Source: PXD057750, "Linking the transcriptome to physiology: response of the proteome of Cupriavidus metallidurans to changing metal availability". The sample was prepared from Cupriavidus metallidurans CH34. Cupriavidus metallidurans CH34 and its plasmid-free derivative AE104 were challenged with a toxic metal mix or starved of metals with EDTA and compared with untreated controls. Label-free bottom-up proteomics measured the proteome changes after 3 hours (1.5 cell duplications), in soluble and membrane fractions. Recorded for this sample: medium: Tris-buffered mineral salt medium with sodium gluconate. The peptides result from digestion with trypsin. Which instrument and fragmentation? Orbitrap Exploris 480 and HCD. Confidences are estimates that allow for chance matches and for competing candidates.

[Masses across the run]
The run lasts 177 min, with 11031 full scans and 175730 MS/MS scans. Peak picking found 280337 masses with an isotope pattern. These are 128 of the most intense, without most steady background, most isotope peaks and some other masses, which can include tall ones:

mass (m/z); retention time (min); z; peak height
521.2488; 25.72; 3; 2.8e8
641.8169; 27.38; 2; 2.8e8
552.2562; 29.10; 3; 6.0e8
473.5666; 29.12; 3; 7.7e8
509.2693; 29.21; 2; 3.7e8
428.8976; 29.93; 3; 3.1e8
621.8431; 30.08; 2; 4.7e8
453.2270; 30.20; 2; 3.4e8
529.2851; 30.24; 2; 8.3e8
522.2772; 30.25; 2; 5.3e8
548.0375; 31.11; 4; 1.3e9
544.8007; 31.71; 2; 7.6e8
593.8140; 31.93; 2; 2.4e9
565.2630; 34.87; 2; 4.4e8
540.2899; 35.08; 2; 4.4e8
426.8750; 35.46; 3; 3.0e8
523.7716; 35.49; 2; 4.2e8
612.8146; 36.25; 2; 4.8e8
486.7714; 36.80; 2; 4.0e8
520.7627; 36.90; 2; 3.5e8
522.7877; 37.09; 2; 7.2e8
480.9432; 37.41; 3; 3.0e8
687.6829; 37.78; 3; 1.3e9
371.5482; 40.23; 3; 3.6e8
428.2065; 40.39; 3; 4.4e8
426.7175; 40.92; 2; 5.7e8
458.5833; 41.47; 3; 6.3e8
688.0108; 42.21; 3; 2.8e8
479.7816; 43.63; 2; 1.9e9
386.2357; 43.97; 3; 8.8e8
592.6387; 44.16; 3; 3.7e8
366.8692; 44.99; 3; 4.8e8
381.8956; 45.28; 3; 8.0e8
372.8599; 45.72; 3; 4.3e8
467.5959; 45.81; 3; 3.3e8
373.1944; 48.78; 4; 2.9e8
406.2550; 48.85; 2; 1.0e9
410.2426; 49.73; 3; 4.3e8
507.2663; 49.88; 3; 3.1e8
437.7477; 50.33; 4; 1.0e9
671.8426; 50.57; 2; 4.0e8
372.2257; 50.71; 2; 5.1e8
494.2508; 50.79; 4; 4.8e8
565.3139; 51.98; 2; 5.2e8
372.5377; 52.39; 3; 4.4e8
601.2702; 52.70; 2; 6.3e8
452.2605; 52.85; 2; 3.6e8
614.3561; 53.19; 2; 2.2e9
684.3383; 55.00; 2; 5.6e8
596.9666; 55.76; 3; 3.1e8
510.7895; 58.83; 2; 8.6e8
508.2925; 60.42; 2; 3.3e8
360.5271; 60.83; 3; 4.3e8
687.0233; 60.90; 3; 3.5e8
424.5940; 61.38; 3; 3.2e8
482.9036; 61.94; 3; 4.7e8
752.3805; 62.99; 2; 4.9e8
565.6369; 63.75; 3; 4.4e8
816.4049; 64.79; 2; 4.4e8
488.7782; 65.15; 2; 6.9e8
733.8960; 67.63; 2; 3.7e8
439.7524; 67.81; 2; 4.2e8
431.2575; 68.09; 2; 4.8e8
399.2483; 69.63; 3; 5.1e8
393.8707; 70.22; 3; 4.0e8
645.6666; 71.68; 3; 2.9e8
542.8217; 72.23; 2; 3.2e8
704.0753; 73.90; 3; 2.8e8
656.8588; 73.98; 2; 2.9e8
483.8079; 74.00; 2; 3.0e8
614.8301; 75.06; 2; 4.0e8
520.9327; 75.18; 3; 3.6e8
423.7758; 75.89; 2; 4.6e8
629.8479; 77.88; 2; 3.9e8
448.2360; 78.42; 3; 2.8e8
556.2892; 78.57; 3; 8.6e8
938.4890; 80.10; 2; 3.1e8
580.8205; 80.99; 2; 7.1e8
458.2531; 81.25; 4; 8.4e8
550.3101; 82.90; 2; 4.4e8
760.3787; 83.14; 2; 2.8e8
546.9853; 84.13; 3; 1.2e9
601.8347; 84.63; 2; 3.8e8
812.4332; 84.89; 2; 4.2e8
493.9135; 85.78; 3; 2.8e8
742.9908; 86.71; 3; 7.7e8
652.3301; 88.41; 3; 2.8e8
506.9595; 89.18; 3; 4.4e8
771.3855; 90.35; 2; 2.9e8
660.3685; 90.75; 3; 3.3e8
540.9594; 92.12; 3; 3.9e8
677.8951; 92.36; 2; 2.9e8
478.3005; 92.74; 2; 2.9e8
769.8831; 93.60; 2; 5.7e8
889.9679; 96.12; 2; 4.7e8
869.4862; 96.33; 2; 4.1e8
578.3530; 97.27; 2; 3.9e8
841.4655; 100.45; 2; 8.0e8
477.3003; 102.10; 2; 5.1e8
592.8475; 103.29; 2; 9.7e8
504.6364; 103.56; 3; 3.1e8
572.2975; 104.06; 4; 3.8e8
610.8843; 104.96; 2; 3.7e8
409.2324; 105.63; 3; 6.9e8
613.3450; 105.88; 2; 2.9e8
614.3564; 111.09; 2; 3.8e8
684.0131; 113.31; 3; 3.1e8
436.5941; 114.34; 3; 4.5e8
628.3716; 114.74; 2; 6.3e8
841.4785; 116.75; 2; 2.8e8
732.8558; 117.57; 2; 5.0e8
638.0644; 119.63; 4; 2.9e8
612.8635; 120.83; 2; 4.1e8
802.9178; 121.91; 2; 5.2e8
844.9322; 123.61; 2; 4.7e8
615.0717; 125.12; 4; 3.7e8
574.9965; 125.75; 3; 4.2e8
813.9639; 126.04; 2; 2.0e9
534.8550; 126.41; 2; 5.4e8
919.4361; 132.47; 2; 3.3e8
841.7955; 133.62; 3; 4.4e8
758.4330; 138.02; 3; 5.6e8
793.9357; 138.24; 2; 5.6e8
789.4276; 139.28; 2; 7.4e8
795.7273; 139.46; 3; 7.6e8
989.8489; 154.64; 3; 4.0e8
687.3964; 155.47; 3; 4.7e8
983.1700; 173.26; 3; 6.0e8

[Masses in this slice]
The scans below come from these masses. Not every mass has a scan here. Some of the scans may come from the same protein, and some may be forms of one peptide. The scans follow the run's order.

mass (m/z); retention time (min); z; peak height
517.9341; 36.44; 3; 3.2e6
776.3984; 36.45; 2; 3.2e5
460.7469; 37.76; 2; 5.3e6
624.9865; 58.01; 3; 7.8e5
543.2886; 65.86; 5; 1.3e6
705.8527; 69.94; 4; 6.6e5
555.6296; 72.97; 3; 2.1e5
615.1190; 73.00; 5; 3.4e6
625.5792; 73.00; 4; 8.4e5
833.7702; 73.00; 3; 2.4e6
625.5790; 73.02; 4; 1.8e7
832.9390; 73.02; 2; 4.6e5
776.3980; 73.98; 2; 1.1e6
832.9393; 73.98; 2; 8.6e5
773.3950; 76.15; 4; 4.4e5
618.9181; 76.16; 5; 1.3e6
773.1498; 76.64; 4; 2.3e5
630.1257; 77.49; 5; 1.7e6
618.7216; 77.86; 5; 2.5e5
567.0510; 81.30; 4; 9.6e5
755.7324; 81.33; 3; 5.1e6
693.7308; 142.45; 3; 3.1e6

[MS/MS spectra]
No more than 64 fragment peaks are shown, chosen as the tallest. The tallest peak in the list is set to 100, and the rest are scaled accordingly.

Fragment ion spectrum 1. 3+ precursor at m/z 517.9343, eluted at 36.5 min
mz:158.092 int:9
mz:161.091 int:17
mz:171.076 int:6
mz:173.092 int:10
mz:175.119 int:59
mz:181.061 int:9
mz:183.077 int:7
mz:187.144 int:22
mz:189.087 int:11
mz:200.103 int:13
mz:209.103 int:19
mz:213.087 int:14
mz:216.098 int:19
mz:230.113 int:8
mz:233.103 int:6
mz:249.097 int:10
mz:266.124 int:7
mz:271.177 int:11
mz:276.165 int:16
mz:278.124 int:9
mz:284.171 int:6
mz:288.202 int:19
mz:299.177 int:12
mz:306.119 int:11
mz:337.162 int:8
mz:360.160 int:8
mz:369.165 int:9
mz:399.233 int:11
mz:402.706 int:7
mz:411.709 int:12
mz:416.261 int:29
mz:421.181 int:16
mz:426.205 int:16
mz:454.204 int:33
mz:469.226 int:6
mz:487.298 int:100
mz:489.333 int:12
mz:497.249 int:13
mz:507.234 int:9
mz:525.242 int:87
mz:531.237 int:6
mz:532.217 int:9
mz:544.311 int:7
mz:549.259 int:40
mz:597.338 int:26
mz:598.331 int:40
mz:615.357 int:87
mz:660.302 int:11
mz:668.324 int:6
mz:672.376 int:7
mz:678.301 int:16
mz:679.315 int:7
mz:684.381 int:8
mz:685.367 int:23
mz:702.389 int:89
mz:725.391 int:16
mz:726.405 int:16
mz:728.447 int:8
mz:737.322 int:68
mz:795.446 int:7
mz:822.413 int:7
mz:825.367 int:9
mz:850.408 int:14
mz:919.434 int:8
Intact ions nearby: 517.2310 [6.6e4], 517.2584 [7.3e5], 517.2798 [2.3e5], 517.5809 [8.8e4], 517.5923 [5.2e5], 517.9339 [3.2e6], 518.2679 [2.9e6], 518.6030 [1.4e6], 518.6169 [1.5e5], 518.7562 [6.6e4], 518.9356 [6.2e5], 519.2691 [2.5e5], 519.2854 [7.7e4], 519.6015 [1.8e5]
Ranked matches:
  STQHAPDISQAQIR (confidence 0.99)
Peak assignments: y1-NH3 at 158.09, a2 at 161.09, b2-H2O at 171.08, y1 at 175.12, b2 at 189.09, internal QA at 200.10, internal HA at 209.10, internal PD at 213.09, internal SQ at 216.10, internal TQ at 230.11, internal QH at 266.12, y2-NH3 at 271.18, y2 at 288.20, internal QHA at 337.16, b7-H2O++ at 360.16, b7++ at 369.17, y3-NH3 at 399.23, y3 at 416.26, internal HAPD at 421.18, b4 at 454.20, b9++ at 469.23, y4 at 487.30, a5 at 497.25, b5-H2O at 507.23, b5 at 525.24, y5-NH3 at 598.33, y5 at 615.36, y6-H2O at 684.38, y6-NH3 at 685.37, y6 at 702.39, b7 at 737.32, a8 at 822.41, b8 at 850.41, b9-H2O at 919.43

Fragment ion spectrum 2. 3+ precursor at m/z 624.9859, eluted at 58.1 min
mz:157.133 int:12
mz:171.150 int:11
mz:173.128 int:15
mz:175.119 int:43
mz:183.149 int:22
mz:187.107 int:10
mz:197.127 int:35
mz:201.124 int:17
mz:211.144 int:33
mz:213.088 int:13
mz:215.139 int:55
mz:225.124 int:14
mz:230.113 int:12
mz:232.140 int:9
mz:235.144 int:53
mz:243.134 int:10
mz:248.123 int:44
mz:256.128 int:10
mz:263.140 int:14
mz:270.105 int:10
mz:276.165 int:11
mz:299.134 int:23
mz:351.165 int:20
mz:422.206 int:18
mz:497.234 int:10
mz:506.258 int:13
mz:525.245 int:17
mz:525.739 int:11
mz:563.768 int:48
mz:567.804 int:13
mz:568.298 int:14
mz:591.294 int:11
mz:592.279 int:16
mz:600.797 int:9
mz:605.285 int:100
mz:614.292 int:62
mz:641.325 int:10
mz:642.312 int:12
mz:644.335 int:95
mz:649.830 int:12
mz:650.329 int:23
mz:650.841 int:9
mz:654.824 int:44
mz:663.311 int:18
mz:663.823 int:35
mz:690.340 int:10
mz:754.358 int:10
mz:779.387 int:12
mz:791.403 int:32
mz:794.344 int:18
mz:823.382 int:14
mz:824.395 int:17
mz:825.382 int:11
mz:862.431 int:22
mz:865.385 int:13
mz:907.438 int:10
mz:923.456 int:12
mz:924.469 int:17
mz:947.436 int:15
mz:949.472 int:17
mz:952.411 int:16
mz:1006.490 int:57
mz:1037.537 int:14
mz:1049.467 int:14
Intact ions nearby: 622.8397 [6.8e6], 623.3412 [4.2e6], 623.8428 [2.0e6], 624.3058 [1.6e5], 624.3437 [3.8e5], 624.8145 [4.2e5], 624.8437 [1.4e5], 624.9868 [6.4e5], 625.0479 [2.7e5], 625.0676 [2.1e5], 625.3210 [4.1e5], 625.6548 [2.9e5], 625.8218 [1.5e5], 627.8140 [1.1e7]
Ranked matches:
  YVDGRPHSVDTVVLSTQ (confidence 0.75)
Peak assignments: y2-H2O at 230.11, a2 at 235.14, y2 at 248.12, b2 at 263.14, b9++ at 506.26, b10++ at 563.77, b5 at 591.29, b11-H2O++ at 605.29, b11++ at 614.29, b12-H2O++ at 654.82, b12++ at 663.82

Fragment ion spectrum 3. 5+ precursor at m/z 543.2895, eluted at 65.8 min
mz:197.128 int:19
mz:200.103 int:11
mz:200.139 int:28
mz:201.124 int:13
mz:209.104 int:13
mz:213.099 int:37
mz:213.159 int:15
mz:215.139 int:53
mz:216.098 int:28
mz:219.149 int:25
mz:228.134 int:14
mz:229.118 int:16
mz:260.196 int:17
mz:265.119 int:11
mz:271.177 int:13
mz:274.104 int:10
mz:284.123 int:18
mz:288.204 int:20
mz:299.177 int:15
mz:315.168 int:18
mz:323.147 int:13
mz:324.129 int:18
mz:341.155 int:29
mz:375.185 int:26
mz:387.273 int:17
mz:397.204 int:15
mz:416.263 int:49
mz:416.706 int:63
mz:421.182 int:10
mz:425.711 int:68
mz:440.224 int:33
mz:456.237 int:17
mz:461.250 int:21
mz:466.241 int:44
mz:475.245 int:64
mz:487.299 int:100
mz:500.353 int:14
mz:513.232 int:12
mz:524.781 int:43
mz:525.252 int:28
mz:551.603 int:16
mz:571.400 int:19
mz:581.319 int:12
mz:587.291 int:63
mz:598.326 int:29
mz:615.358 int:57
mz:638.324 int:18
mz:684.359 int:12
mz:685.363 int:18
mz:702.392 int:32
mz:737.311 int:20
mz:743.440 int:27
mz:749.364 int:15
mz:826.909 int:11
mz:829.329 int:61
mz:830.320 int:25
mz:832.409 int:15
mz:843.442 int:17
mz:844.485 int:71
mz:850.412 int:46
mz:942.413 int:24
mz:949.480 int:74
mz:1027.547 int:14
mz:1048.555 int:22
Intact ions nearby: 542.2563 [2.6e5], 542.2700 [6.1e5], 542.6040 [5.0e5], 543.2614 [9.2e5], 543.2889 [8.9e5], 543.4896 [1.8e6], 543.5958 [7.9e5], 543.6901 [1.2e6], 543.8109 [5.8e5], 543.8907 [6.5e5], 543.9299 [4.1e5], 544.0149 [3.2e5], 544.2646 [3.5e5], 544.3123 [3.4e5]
Compared with scan 1, the neutral mass is about 1160.63 Da heavier. Recurring here: scan 1's y2, y3, y4, y5 and y6.
Ranked matches:
  GRPHSVDTVVLSTQHAPDISQAQIR (confidence 0.90)
Peak assignments: internal QA at 200.10, internal TV at 201.12, internal HA at 209.10, internal VL at 213.16, internal SQ at 216.10, internal DI at 229.12, y2-NH3 at 271.18, internal APD at 284.12, y2 at 288.20, b7++ at 375.19, y3 at 416.26, b8-H2O++ at 416.71, internal HAPD at 421.18, b8++ at 425.71, b9-H2O++ at 466.24, b9++ at 475.25, y4 at 487.30, b10++ at 524.78, b11++ at 581.32, y5-NH3 at 598.33, y5 at 615.36, y6-NH3 at 685.36, y6 at 702.39, b7 at 749.36, b8-H2O at 832.41, b16++ at 843.44, b8 at 850.41, b9 at 949.48, y9 at 1027.55, b10 at 1048.56

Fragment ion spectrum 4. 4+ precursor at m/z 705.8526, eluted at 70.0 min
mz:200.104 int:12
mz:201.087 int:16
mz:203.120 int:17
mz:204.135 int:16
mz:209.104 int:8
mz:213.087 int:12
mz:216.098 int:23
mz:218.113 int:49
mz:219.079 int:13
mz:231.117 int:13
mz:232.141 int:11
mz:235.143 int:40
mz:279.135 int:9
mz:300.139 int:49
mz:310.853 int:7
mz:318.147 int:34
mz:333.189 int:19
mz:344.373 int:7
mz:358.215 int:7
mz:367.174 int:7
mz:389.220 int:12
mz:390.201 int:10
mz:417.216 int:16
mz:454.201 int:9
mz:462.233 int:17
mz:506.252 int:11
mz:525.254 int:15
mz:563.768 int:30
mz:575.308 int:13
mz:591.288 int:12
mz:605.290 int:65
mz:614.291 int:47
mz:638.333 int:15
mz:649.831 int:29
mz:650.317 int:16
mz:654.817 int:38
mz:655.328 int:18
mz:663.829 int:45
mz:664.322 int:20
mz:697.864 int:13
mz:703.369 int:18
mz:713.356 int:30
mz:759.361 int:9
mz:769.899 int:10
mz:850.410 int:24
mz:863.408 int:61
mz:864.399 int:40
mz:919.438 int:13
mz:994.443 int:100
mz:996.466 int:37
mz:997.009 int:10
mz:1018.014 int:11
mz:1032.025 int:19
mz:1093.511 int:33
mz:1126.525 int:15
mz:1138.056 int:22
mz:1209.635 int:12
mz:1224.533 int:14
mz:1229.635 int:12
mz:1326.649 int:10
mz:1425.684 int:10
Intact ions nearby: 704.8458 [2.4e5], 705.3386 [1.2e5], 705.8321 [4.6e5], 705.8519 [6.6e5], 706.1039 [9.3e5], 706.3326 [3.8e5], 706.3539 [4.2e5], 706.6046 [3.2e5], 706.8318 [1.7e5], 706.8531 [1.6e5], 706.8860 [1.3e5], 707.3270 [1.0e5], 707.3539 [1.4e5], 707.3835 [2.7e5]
Ranked matches:
  YVDGRPHSVDTVVLSTQHAPDISQAQ (confidence 0.90)
Peak assignments: y2-H2O at 200.10, y2-NH3 at 201.09, y2 at 218.11, a2 at 235.14, internal TQH at 367.17, internal STQH at 454.20, b9++ at 506.25, b10++ at 563.77, b5 at 591.29, b11-H2O++ at 605.29, b11++ at 614.29, b12-H2O++ at 654.82, b12++ at 663.83, b13++ at 713.36, b14++ at 769.90, b19++ at 1032.03, b10 at 1126.53, b21++ at 1138.06, b12 at 1326.65

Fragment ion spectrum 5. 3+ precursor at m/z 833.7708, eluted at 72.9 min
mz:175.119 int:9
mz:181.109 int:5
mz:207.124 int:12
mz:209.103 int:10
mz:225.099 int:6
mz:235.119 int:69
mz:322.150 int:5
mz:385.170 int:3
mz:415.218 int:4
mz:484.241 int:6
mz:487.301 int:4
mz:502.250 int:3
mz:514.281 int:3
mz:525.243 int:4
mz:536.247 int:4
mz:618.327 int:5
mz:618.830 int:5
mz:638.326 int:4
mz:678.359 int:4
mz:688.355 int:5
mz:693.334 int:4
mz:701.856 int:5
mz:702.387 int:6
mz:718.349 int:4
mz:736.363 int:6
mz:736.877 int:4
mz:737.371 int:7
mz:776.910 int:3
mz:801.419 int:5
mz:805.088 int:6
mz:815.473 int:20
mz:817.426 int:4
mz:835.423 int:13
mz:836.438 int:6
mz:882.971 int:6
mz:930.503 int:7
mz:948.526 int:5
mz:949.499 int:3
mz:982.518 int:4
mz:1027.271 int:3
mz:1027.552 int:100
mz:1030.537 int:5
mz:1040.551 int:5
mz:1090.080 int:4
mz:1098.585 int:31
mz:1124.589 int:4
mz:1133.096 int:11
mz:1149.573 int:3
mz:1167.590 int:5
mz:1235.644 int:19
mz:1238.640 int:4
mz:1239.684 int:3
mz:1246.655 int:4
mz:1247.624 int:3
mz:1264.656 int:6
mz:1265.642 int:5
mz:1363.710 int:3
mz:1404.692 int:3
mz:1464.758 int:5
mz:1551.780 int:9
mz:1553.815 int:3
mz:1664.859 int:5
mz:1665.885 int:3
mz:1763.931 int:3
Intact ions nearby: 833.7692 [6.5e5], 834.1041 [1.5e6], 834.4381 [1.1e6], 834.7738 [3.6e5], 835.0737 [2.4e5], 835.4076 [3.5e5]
Relative to scan 3, the neutral mass is about 213.12 Da lighter. Recurring here: scan 3's y4, y6 and y9. Moved by the same mass, divided by the ion's charge: that scan's b7 to 536.25 (b5 here), b9 to 736.36 (b7 here), b10 to 835.42 (b8 here), b16++ to 736.88 (b14++ here).
Ranked matches:
  PHSVDTVVLSTQHAPDISQAQIR (confidence 0.99)
Peak assignments: y1 at 175.12, internal HA-CO at 181.11, a2 at 207.12, internal HA at 209.10, internal HS at 225.10, b2 at 235.12, b3 at 322.15, internal VDTV at 415.22, y4 at 487.30, y9++ at 514.28, b5 at 536.25, y11++ at 618.33, y11++ iso1 at 618.83, y6 at 702.39, b7-H2O at 718.35, b7 at 736.36, b14++ at 736.88, y22+++ at 801.42, y7 at 815.47, b8-H2O at 817.43, b8 at 835.42, y8 at 930.50, b9 at 948.53, y18++ at 982.52, y9 at 1027.55, y10 at 1098.59, y21-NH3++ at 1124.59, y21++ at 1133.10, y11 at 1235.64, b12-H2O at 1246.66, b12-NH3 at 1247.62, b12 at 1264.66, y12 at 1363.71, y13 at 1464.76, y14 at 1551.78, y15 at 1664.86, y16 at 1763.93

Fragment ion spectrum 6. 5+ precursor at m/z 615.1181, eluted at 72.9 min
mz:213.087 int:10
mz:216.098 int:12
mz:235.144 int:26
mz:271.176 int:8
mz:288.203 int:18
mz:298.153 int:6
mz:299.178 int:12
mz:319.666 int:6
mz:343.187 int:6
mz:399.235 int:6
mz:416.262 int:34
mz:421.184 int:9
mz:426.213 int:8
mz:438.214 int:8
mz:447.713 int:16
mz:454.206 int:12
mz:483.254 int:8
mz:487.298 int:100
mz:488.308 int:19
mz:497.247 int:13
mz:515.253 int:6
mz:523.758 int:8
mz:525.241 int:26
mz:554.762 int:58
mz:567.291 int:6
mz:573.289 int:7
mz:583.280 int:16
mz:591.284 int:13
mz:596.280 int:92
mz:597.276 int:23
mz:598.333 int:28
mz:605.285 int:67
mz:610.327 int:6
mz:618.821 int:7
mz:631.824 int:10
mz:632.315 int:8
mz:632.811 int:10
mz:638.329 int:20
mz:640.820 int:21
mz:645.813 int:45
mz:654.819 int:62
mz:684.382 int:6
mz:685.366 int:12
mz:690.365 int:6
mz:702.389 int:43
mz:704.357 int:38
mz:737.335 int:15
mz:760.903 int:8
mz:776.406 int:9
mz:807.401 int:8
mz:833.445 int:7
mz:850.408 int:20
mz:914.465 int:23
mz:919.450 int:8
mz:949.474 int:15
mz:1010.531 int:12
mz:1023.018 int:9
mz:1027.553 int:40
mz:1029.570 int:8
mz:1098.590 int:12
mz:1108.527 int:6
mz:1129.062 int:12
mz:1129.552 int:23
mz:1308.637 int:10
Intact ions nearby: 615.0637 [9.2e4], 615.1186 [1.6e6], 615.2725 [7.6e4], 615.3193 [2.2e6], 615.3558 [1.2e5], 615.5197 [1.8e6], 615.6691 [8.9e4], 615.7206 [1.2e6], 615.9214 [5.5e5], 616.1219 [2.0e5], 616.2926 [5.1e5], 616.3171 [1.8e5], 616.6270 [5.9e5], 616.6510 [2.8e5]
Ranked matches:
  YVDGRPHS[-18.0106]VDTVVLSTQHAPDISQAQIR (confidence 0.40)
  YVD[-18.0106]GRPHSVDTVVLSTQHAPDISQAQIR (confidence 0.40)
Too few site-determining ions to place the modification firmly.
Peak assignments (top candidate): internal PD at 213.09, internal SQ at 216.10, a2 at 235.14, y2-NH3 at 271.18, y2 at 288.20, y6-NH3++ at 343.19, y3-NH3 at 399.24, y3 at 416.26, internal HS[-18.0106]VD at 421.18, b8++ at 447.71, internal STQH at 454.21, y4 at 487.30, b9++ at 497.25, b10++ at 554.76, b5-H2O at 573.29, b5 at 591.28, b11-H2O++ at 596.28, y5-NH3 at 598.33, b11++ at 605.29, b12-H2O++ at 645.81, b12++ at 654.82, y6-H2O at 684.38, y6-NH3 at 685.37, y6 at 702.39, b13++ at 704.36, b14++ at 760.90, y14++ at 776.41, b7-H2O at 807.40, y9-NH3 at 1010.53, b19++ at 1023.02, y9 at 1027.55, y10 at 1098.59, b10 at 1108.53, b21++ at 1129.06, b12 at 1308.64

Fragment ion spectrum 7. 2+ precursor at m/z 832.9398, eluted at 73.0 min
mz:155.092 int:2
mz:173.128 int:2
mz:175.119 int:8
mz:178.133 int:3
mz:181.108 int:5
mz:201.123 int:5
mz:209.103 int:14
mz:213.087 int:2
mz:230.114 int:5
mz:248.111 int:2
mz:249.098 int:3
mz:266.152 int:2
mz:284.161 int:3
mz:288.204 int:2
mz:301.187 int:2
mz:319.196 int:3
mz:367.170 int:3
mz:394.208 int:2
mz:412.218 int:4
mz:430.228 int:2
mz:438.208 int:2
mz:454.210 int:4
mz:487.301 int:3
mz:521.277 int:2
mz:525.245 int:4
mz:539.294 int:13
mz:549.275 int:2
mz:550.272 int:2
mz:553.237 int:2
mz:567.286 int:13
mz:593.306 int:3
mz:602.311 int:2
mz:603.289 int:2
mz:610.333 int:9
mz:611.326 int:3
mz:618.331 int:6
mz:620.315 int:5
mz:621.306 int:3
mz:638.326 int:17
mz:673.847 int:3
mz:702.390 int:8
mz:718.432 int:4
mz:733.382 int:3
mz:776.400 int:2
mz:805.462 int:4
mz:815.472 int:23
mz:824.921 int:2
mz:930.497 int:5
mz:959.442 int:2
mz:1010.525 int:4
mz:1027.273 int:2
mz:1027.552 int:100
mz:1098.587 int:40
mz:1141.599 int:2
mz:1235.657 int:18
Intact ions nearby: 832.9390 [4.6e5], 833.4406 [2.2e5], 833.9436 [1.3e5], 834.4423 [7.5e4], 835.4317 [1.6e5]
Relative to scan 1, this peptide measures about 113.08 Da heavier. Shared peaks include scan 1's y1, y2, y4 and y6. Moved by the same mass: that scan's b4 to 567.29 (b5 here), b5 to 638.33 (b6 here).
Ranked matches:
  LSTQHAPDISQAQIR (confidence 0.99)
Peak assignments: a2 at 173.13, y1 at 175.12, internal HA-CO at 181.11, b2 at 201.12, internal HA at 209.10, internal PD at 213.09, internal TQ at 230.11, b3-H2O at 284.16, y2 at 288.20, internal TQH at 367.17, b4-H2O at 412.22, b4 at 430.23, internal TQHA at 438.21, y4 at 487.30, a5 at 539.29, b5-H2O at 549.28, b5 at 567.29, a6 at 610.33, y11++ at 618.33, b6-H2O at 620.32, b6-NH3 at 621.31, b6 at 638.33, y12-NH3++ at 673.85, y6 at 702.39, y14++ at 776.40, y7 at 815.47, y8 at 930.50, y9-NH3 at 1010.53, y9 at 1027.55, y10 at 1098.59, y11 at 1235.66

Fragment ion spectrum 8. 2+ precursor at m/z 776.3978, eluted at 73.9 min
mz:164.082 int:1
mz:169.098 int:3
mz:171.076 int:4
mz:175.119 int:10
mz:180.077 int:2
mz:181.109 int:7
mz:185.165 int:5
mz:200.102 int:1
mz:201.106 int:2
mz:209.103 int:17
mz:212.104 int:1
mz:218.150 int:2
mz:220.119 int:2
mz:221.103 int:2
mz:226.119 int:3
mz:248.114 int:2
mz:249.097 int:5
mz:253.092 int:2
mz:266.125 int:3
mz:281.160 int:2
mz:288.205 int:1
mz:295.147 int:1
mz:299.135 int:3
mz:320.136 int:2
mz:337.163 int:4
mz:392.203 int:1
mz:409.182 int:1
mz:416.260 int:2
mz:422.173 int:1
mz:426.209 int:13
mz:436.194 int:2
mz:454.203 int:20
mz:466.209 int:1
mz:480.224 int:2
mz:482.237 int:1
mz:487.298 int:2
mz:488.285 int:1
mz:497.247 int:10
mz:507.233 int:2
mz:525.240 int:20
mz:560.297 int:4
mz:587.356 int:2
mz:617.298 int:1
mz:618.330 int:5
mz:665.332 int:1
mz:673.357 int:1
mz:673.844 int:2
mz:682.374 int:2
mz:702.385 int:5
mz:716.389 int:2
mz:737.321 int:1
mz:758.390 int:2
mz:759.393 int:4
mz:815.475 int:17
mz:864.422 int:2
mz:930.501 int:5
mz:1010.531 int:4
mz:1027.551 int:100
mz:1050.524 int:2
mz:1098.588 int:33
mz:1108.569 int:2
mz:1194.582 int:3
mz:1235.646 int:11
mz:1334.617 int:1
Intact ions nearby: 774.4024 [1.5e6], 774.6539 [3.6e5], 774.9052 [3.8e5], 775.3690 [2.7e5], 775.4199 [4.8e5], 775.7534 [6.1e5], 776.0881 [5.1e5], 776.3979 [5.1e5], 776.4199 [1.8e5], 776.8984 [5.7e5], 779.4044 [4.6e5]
Same neutral mass as scan 1, at another charge, but 37 min later. Shared peaks include that scan's b4, b5, b7, y1, y2, y3, y4 and y6.
Ranked matches:
  STQHAPDISQAQIR (confidence 0.99)
Peak assignments: internal AP at 169.10, b2-H2O at 171.08, y1 at 175.12, internal HA-CO at 181.11, internal QA at 200.10, internal HA at 209.10, internal QH at 266.13, y2 at 288.21, b3-H2O at 299.14, internal QHA at 337.16, y3 at 416.26, a4 at 426.21, b4-H2O at 436.19, b4 at 454.20, y4 at 487.30, a5 at 497.25, b5-H2O at 507.23, b5 at 525.24, y11++ at 618.33, y12-H2O++ at 673.36, y12-NH3++ at 673.84, y6 at 702.39, b7 at 737.32, y7 at 815.48, y8 at 930.50, y9-NH3 at 1010.53, y9 at 1027.55, y10 at 1098.59, y11 at 1235.65

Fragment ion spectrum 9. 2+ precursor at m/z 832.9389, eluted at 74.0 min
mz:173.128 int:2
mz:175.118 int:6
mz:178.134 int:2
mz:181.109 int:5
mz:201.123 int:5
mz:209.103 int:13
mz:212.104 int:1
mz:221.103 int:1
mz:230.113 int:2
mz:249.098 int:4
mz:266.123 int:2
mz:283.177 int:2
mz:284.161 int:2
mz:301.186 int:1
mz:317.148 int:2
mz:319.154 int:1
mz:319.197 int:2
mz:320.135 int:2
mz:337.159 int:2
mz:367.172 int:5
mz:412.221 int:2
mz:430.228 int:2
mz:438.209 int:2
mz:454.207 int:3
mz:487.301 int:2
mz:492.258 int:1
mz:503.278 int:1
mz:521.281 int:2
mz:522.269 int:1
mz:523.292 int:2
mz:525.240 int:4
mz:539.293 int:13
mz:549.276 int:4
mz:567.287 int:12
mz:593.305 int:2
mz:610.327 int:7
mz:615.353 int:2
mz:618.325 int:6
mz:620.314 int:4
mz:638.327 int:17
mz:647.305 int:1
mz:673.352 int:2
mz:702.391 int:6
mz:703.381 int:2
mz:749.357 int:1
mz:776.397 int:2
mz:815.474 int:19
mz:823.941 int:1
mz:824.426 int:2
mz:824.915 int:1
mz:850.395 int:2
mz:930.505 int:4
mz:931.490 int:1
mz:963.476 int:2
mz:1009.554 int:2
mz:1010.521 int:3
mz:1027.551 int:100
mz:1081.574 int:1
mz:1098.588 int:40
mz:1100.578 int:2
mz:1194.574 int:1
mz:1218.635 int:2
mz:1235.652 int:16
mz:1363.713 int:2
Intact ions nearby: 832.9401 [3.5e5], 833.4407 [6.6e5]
Same precursor as scan 7. Recurring here: scan 7's y6, y7, y8, y9, y10, y11, y11++ and y14++.
Ranked matches:
  LSTQHAPDISQAQIR (confidence 0.99)
Peak assignments: a2 at 173.13, y1 at 175.12, internal HA-CO at 181.11, b2 at 201.12, internal HA at 209.10, internal TQ-H2O at 212.10, internal TQ at 230.11, internal QH at 266.12, b3-H2O at 284.16, internal QHA at 337.16, internal TQH at 367.17, b4-H2O at 412.22, b4 at 430.23, internal TQHA at 438.21, internal STQH at 454.21, y4 at 487.30, a5 at 539.29, b5-H2O at 549.28, b5 at 567.29, a6 at 610.33, y5 at 615.35, y11++ at 618.33, b6-H2O at 620.31, b6 at 638.33, y12-H2O++ at 673.35, y6 at 702.39, y14++ at 776.40, y7 at 815.47, p-H2O++ at 823.94, p-NH3++ at 824.43, b8 at 850.40, y8 at 930.51, b9 at 963.48, y9-H2O at 1009.55, y9-NH3 at 1010.52, y9 at 1027.55, y10-NH3 at 1081.57, y10 at 1098.59, y11-NH3 at 1218.64, y11 at 1235.65, y12 at 1363.71

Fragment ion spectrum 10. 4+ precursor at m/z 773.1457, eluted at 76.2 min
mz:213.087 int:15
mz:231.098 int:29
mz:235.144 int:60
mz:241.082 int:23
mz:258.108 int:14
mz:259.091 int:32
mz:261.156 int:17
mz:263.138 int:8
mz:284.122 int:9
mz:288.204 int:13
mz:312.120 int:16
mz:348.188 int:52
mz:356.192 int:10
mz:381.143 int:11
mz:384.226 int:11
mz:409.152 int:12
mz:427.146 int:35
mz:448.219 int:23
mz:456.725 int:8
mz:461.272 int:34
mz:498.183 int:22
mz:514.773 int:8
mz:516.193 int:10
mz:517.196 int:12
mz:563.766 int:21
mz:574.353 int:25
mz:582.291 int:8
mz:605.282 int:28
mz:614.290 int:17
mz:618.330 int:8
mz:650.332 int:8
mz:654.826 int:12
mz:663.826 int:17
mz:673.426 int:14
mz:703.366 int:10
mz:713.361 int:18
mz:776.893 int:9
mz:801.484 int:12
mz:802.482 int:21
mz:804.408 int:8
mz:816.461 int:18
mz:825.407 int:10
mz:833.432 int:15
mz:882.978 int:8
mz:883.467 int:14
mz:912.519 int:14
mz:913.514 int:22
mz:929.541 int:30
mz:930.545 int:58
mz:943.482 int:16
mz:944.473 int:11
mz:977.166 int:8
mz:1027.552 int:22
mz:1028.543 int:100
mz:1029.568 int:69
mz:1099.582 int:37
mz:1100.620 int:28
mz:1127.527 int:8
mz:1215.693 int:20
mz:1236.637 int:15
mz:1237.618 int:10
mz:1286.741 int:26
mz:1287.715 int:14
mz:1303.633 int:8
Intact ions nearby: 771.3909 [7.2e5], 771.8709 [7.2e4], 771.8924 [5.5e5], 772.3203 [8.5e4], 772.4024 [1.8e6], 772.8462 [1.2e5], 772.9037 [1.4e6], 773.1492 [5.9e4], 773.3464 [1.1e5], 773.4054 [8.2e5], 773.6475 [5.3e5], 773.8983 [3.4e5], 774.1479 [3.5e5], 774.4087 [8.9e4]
Relative to scan 4, this peptide measures about 269.17 Da heavier. Recurring here: that scan's b10++, b11++, b12++ and b13++.
Ranked matches:
  YVDGRPHSVDTVVLSTQHAPDISQAQIR (confidence 0.90)
Peak assignments: a2 at 235.14, b2 at 263.14, y2 at 288.20, b8++ at 456.73, b10++ at 563.77, b11-H2O++ at 605.28, b11++ at 614.29, y11++ at 618.33, b12-H2O++ at 654.83, b12++ at 663.83, b13++ at 713.36, b15-H2O++ at 804.41, b7 at 825.41, y9 at 1027.55
Likely interfering peptide: EEADAVQQVLLSNK/2 at m/z 772.40, with b2 at 259.09, y2 at 261.16, y3 at 348.19, y4 at 461.27, b5 at 516.19, y5 at 574.35, y6 at 673.43, y7 at 801.48, y8 at 929.54

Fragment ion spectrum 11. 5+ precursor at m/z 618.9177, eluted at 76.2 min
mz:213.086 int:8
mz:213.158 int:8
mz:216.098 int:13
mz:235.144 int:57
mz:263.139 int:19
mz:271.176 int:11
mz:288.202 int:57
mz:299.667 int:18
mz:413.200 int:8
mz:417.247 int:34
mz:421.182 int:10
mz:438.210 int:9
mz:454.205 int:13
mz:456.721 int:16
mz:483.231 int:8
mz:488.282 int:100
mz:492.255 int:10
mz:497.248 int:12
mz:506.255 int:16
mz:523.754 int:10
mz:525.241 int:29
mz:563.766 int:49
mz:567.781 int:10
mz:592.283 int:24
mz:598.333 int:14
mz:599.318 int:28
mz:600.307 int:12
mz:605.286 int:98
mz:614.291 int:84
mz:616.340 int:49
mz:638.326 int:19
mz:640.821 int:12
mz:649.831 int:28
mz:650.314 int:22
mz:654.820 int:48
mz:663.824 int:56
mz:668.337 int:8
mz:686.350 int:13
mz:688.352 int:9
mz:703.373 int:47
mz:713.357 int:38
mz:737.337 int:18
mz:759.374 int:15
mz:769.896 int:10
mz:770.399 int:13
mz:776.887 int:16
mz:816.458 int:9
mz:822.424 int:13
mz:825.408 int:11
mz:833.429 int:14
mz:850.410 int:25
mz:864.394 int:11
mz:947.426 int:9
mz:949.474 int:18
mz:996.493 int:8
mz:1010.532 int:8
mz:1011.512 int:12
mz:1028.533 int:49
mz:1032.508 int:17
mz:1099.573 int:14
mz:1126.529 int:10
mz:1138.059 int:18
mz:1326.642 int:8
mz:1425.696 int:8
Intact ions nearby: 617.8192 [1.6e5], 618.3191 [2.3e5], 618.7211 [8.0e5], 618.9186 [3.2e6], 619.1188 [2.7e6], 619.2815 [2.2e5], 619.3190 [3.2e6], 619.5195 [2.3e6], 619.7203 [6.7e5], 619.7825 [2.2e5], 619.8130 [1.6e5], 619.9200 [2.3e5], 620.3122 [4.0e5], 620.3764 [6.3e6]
Compared with scan 10, this peptide measures about 1.00 Da heavier. Shared peaks include scan 10's b2, b7, b8++, b10++, b11++, b12++, b13++ and y2. Shifted by that mass: scan 10's y9 to 1028.53.
Ranked matches:
  YVDGRPHSVDTVVLSTQHAPDISQAQ[+0.9840]IR (confidence 0.99)
Peak assignments: internal PD at 213.09, internal VL at 213.16, internal SQ at 216.10, a2 at 235.14, b2 at 263.14, y2-NH3 at 271.18, y2 at 288.20, b7++ at 413.20, y3 at 417.25, internal HAPD at 421.18, internal TQHA at 438.21, internal STQH at 454.21, b8++ at 456.72, y4 at 488.28, b9-H2O++ at 497.25, b9++ at 506.26, b10++ at 563.77, y5-NH3 at 599.32, b11-H2O++ at 605.29, b11++ at 614.29, y5 at 616.34, b12-H2O++ at 654.82, b12++ at 663.82, y6-NH3 at 686.35, y6 at 703.37, b13++ at 713.36, b14++ at 769.90, b14++ iso1 at 770.40, y14++ at 776.89, y7 at 816.46, b7 at 825.41, y15++ at 833.43, b18++ at 996.49, y9-H2O at 1010.53, b9 at 1011.51, y9 at 1028.53, y10 at 1099.57, b10 at 1126.53, b21++ at 1138.06, b12 at 1326.64, b13 at 1425.70

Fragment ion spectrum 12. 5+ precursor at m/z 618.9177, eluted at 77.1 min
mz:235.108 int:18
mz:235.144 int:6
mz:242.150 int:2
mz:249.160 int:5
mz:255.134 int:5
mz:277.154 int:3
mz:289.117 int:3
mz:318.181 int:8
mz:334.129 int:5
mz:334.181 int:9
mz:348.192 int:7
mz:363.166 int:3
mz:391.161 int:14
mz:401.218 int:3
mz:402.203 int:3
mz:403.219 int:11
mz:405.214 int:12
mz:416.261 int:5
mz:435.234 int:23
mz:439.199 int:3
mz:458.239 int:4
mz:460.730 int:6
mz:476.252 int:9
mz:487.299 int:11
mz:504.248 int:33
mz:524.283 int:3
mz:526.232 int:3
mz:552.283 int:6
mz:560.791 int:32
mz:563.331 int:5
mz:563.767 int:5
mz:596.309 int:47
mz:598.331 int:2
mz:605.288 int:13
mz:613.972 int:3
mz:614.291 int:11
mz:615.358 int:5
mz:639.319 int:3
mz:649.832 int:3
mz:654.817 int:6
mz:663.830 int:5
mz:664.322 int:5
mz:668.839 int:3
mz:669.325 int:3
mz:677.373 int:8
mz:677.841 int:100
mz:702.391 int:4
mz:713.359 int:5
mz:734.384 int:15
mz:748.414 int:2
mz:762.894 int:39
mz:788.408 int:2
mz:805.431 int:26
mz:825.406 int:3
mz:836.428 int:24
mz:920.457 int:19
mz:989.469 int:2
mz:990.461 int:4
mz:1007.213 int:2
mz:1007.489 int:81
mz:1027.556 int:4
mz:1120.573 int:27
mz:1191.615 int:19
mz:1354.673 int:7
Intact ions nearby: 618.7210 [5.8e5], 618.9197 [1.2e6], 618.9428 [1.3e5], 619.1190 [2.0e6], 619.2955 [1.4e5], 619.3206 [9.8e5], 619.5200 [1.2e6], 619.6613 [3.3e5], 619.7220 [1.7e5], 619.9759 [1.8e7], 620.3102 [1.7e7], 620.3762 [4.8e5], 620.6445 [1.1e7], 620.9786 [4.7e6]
The same precursor as scan 11. A modification may sit on another residue here, which would move the fragments between the two sites. Shared peaks include scan 11's b7, b10++, b11++, b12++ and b13++.
Ranked matches:
  YVDGRPHSVDTVVLSTQ[+0.9840]HAPDISQAQIR (confidence 0.80)
Peak assignments: a2 at 235.14, y3 at 416.26, y4 at 487.30, b10++ at 563.77, y5-NH3 at 598.33, b11-H2O++ at 605.29, b11++ at 614.29, y5 at 615.36, b12-H2O++ at 654.82, b12++ at 663.83, y6 at 702.39, b13++ at 713.36, b7 at 825.41, y9 at 1027.56

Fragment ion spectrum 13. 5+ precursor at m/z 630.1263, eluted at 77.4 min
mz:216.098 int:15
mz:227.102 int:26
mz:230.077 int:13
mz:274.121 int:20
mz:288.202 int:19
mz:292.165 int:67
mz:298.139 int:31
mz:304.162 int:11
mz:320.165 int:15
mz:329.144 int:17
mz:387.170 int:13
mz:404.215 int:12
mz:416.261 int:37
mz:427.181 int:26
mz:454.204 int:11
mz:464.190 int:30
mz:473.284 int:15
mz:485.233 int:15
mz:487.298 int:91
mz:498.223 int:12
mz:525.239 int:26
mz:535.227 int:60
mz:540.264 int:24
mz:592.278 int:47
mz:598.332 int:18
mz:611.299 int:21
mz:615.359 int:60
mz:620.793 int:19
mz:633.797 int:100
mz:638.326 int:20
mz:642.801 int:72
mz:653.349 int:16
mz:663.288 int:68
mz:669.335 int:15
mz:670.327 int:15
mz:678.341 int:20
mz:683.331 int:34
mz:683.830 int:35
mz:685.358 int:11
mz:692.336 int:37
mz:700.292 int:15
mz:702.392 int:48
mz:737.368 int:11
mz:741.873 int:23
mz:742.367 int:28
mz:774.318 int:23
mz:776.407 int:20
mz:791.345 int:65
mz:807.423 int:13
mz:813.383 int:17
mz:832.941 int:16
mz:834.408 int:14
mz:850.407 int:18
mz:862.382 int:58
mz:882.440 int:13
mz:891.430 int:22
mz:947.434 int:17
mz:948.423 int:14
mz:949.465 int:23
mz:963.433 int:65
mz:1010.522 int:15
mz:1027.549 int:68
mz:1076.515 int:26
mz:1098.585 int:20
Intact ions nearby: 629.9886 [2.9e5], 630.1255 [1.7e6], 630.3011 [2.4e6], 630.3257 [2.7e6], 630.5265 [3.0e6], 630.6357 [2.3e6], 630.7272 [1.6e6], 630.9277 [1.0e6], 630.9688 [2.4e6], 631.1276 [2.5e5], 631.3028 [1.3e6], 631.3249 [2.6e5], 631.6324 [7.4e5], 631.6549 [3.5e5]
Against scan 10, the neutral mass is about 57.04 Da heavier. The peaks in common include scan 10's y2 and y9. Moved by the same mass, divided by the ion's charge: that scan's b10++ to 592.28, b11++ to 642.80, b12++ to 692.34, b13++ to 741.87.
Ranked matches:
  [+57.0215]-YVDGRPHSVDTVVLSTQHAPDISQAQIR (confidence 0.60)
  YVDGRPH[+57.0215]SVDTVVLSTQHAPDISQAQIR (confidence 0.10)
Too few site-determining ions to place the modification firmly.
Peak assignments (top candidate): internal SQ at 216.10, y2 at 288.20, a2 at 292.17, b2 at 320.17, y3 at 416.26, internal STQH at 454.20, b8++ at 485.23, y4 at 487.30, b10++ at 592.28, y5-NH3 at 598.33, y5 at 615.36, b11-H2O++ at 633.80, b11++ at 642.80, b12-H2O++ at 683.33, b12-NH3++ at 683.83, y6-NH3 at 685.36, b12++ at 692.34, y6 at 702.39, b13++ at 741.87, y14++ at 776.41, y15++ at 832.94, y9-NH3 at 1010.52, y9 at 1027.55, y10 at 1098.59

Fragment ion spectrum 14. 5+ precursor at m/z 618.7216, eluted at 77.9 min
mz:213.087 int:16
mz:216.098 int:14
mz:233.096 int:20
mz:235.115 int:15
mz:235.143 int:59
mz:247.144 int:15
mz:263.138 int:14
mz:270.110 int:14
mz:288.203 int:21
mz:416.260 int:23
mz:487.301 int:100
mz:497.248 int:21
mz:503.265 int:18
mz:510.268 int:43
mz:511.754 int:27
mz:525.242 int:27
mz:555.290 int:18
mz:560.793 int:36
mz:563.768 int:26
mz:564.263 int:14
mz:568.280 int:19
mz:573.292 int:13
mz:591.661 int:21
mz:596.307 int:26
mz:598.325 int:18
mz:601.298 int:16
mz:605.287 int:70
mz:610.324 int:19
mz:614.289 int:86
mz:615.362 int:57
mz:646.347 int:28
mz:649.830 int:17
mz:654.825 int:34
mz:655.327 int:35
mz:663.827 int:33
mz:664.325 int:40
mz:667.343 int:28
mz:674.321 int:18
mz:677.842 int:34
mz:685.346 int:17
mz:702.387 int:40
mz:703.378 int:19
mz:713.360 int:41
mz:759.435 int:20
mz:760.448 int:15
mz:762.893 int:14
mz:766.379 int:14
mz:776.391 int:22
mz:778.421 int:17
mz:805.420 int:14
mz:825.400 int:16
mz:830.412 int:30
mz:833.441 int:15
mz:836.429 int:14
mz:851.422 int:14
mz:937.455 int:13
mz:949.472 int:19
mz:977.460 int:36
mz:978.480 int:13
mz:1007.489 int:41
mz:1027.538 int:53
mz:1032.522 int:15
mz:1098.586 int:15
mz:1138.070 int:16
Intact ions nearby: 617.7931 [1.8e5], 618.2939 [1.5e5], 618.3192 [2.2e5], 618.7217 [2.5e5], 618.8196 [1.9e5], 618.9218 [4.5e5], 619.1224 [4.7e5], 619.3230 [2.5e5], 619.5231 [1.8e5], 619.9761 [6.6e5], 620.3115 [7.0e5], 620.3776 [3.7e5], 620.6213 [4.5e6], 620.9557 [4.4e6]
Same neutral mass as scan 10, in a different charge state, but 2 min later. Recurring here: that scan's b2, b7, b10++, b11++, b12++, b13++, y2 and y9.
Ranked matches:
  YVDGRPHSVDTVVLSTQHAPDISQAQIR (confidence 0.99)
Peak assignments: internal PD at 213.09, internal SQ at 216.10, a2 at 235.14, b2 at 263.14, y2 at 288.20, y3 at 416.26, y4 at 487.30, b9-H2O++ at 497.25, b10++ at 563.77, y5-NH3 at 598.33, b11-H2O++ at 605.29, b11++ at 614.29, y5 at 615.36, b12-H2O++ at 654.83, b12-H2O++ iso1 at 655.33, b12++ at 663.83, b12++ iso1 at 664.33, y6 at 702.39, b13++ at 713.36, y14++ at 776.39, b7 at 825.40, y9 at 1027.54, y10 at 1098.59, b21++ at 1138.07

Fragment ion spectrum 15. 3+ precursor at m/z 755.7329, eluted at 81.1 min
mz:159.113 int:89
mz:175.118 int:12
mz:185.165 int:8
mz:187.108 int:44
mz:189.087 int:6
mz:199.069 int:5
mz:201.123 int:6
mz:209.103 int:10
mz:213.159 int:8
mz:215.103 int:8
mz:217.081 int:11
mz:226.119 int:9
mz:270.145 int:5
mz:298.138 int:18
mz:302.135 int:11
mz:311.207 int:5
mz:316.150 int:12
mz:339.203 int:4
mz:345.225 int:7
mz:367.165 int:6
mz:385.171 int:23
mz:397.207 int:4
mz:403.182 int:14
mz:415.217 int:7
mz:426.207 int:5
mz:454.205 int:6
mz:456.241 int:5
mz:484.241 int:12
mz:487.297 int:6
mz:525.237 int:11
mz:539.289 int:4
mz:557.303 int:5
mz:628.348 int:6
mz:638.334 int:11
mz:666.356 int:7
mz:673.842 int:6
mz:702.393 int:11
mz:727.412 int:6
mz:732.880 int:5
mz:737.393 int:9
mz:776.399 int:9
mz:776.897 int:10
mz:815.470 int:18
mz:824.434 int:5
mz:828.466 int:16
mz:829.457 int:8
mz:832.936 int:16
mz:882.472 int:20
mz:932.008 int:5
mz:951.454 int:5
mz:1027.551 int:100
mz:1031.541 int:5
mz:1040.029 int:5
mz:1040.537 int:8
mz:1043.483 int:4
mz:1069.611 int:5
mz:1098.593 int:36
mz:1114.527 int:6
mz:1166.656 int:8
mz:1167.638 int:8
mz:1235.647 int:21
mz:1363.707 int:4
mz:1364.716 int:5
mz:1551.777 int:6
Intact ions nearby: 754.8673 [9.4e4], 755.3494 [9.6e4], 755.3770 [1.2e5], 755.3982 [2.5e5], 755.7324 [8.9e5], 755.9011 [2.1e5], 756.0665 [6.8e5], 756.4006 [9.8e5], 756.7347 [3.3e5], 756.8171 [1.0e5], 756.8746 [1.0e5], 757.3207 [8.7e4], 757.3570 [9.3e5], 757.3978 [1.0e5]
Compared with scan 5, the neutral mass is about 234.11 Da lighter. Recurring here: scan 5's y4, y6, y7, y9, y10, y11, y12 and y14. Shifted by that mass: scan 5's b5 to 302.14 (b3 here).
Ranked matches:
  SVDTVVLSTQHAPDISQAQIR (confidence 0.99)
Peak assignments: a2 at 159.11, y1 at 175.12, internal VL-CO at 185.17, b2 at 187.11, internal ST at 189.09, internal DT-H2O at 199.07, internal TV at 201.12, internal HA at 209.10, internal VL at 213.16, internal VD at 215.10, internal DT at 217.08, internal VDT-H2O at 298.14, b3 at 302.14, internal VDT at 316.15, b4-H2O at 385.17, internal APDI at 397.21, b4 at 403.18, internal VDTV at 415.22, internal STQH at 454.21, b5-H2O at 484.24, y4 at 487.30, y12-NH3++ at 673.84, y6 at 702.39, y13++ at 732.88, y14++ at 776.40, y14++ iso1 at 776.90, y7 at 815.47, y15-NH3++ at 824.43, y15++ at 832.94, y16++ at 882.47, y17++ at 932.01, y9 at 1027.55, y19-NH3++ at 1031.54, y10 at 1098.59, y11 at 1235.65, y12 at 1363.71, y12 iso1 at 1364.72, y14 at 1551.78

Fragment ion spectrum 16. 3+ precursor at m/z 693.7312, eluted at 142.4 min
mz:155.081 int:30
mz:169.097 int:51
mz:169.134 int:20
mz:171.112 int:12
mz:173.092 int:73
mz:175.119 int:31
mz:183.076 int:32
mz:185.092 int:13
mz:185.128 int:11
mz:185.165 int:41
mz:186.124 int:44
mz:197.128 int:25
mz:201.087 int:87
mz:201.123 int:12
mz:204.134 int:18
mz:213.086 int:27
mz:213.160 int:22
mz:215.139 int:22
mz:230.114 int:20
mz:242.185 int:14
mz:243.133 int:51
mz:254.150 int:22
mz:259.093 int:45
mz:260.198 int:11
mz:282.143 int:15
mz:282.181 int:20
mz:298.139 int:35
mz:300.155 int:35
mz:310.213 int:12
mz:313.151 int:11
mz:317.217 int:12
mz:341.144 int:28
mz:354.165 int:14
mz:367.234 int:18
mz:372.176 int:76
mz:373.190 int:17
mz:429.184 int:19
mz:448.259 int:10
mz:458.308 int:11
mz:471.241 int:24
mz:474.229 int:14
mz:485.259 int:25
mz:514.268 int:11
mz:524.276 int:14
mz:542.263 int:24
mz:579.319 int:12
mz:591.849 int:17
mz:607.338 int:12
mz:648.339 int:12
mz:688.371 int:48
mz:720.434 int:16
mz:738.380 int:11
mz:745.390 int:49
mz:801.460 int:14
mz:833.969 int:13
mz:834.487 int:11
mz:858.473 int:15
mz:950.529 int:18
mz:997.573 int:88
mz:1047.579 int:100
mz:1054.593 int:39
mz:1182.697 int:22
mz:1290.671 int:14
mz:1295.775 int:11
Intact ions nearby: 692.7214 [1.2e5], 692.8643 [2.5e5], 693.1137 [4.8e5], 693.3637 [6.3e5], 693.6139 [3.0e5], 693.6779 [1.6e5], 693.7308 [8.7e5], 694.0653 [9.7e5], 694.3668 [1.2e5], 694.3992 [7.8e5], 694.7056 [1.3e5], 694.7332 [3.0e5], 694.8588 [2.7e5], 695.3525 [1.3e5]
Ranked matches:
  EAVIEEIIKPVLPAEMLK[+57.0215] (confidence 0.75)
Peak assignments: a2 at 173.09, b2-H2O at 183.08, y1-H2O at 186.12, b2 at 201.09, y1 at 204.13, b3-H2O at 282.14, internal LPA at 282.18, internal PAE at 298.14, b3 at 300.16, internal PVL at 310.21, y2 at 317.22, internal IEE-H2O at 354.17, internal IEE at 372.18, y3 at 448.26, internal VIEE at 471.24, internal IEEI at 485.26, b5-H2O at 524.28, internal PAEML at 542.26, y10++ at 591.85, y5 at 648.34, y6 at 745.39, y14++ at 833.97, y7 at 858.47, y9 at 1054.59, y10 at 1182.70, y11 at 1295.78

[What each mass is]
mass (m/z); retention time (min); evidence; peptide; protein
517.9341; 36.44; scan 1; STQHAPDISQAQIR; metK
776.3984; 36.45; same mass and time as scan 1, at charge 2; STQHAPDISQAQIR; metK
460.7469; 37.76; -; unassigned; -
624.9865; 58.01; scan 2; YVDGRPHSVDTVVLSTQ (uncertain); metK, if the peptide is right
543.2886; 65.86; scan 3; GRPHSVDTVVLSTQHAPDISQAQIR; metK
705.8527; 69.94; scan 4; YVDGRPHSVDTVVLSTQHAPDISQAQ; metK
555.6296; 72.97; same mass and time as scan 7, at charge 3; LSTQHAPDISQAQIR; metK
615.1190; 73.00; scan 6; YVDGRPHS[-18.0106]VDTVVLSTQHAPDISQAQIR (only a guess); metK, if the peptide is right
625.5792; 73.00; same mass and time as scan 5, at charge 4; PHSVDTVVLSTQHAPDISQAQIR; metK
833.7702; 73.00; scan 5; PHSVDTVVLSTQHAPDISQAQIR; metK
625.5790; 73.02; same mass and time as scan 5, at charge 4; PHSVDTVVLSTQHAPDISQAQIR; metK
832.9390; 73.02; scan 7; LSTQHAPDISQAQIR; metK
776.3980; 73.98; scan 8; STQHAPDISQAQIR; metK
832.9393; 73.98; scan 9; LSTQHAPDISQAQIR; metK
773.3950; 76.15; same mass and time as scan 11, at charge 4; YVDGRPHSVDTVVLSTQHAPDISQAQ[+0.9840]IR; metK
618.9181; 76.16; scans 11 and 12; YVDGRPHSVDTVVLSTQHAPDISQAQ[+0.9840]IR; metK
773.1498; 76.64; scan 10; YVDGRPHSVDTVVLSTQHAPDISQAQIR; metK
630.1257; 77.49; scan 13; [+57.0215]-YVDGRPHSVDTVVLSTQHAPDISQAQIR (uncertain); metK, if the peptide is right
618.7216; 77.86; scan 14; YVDGRPHSVDTVVLSTQHAPDISQAQIR; metK
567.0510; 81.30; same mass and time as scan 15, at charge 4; SVDTVVLSTQHAPDISQAQIR; metK
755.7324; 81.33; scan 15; SVDTVVLSTQHAPDISQAQIR; metK
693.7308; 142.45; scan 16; EAVIEEIIKPVLPAEMLK[+57.0215] (uncertain); metK, if the peptide is right

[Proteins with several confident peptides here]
- Scans 1, 3, 4, 5, 7, 8, 9, 10, 11, 14 and 15: 7 peptides of S-adenosylmethionine synthase (metK, Q1LS34). These scans cover residues 176-203 of its 387 residues. Scans 2, 6, 12, 13 and 16 may belong here too.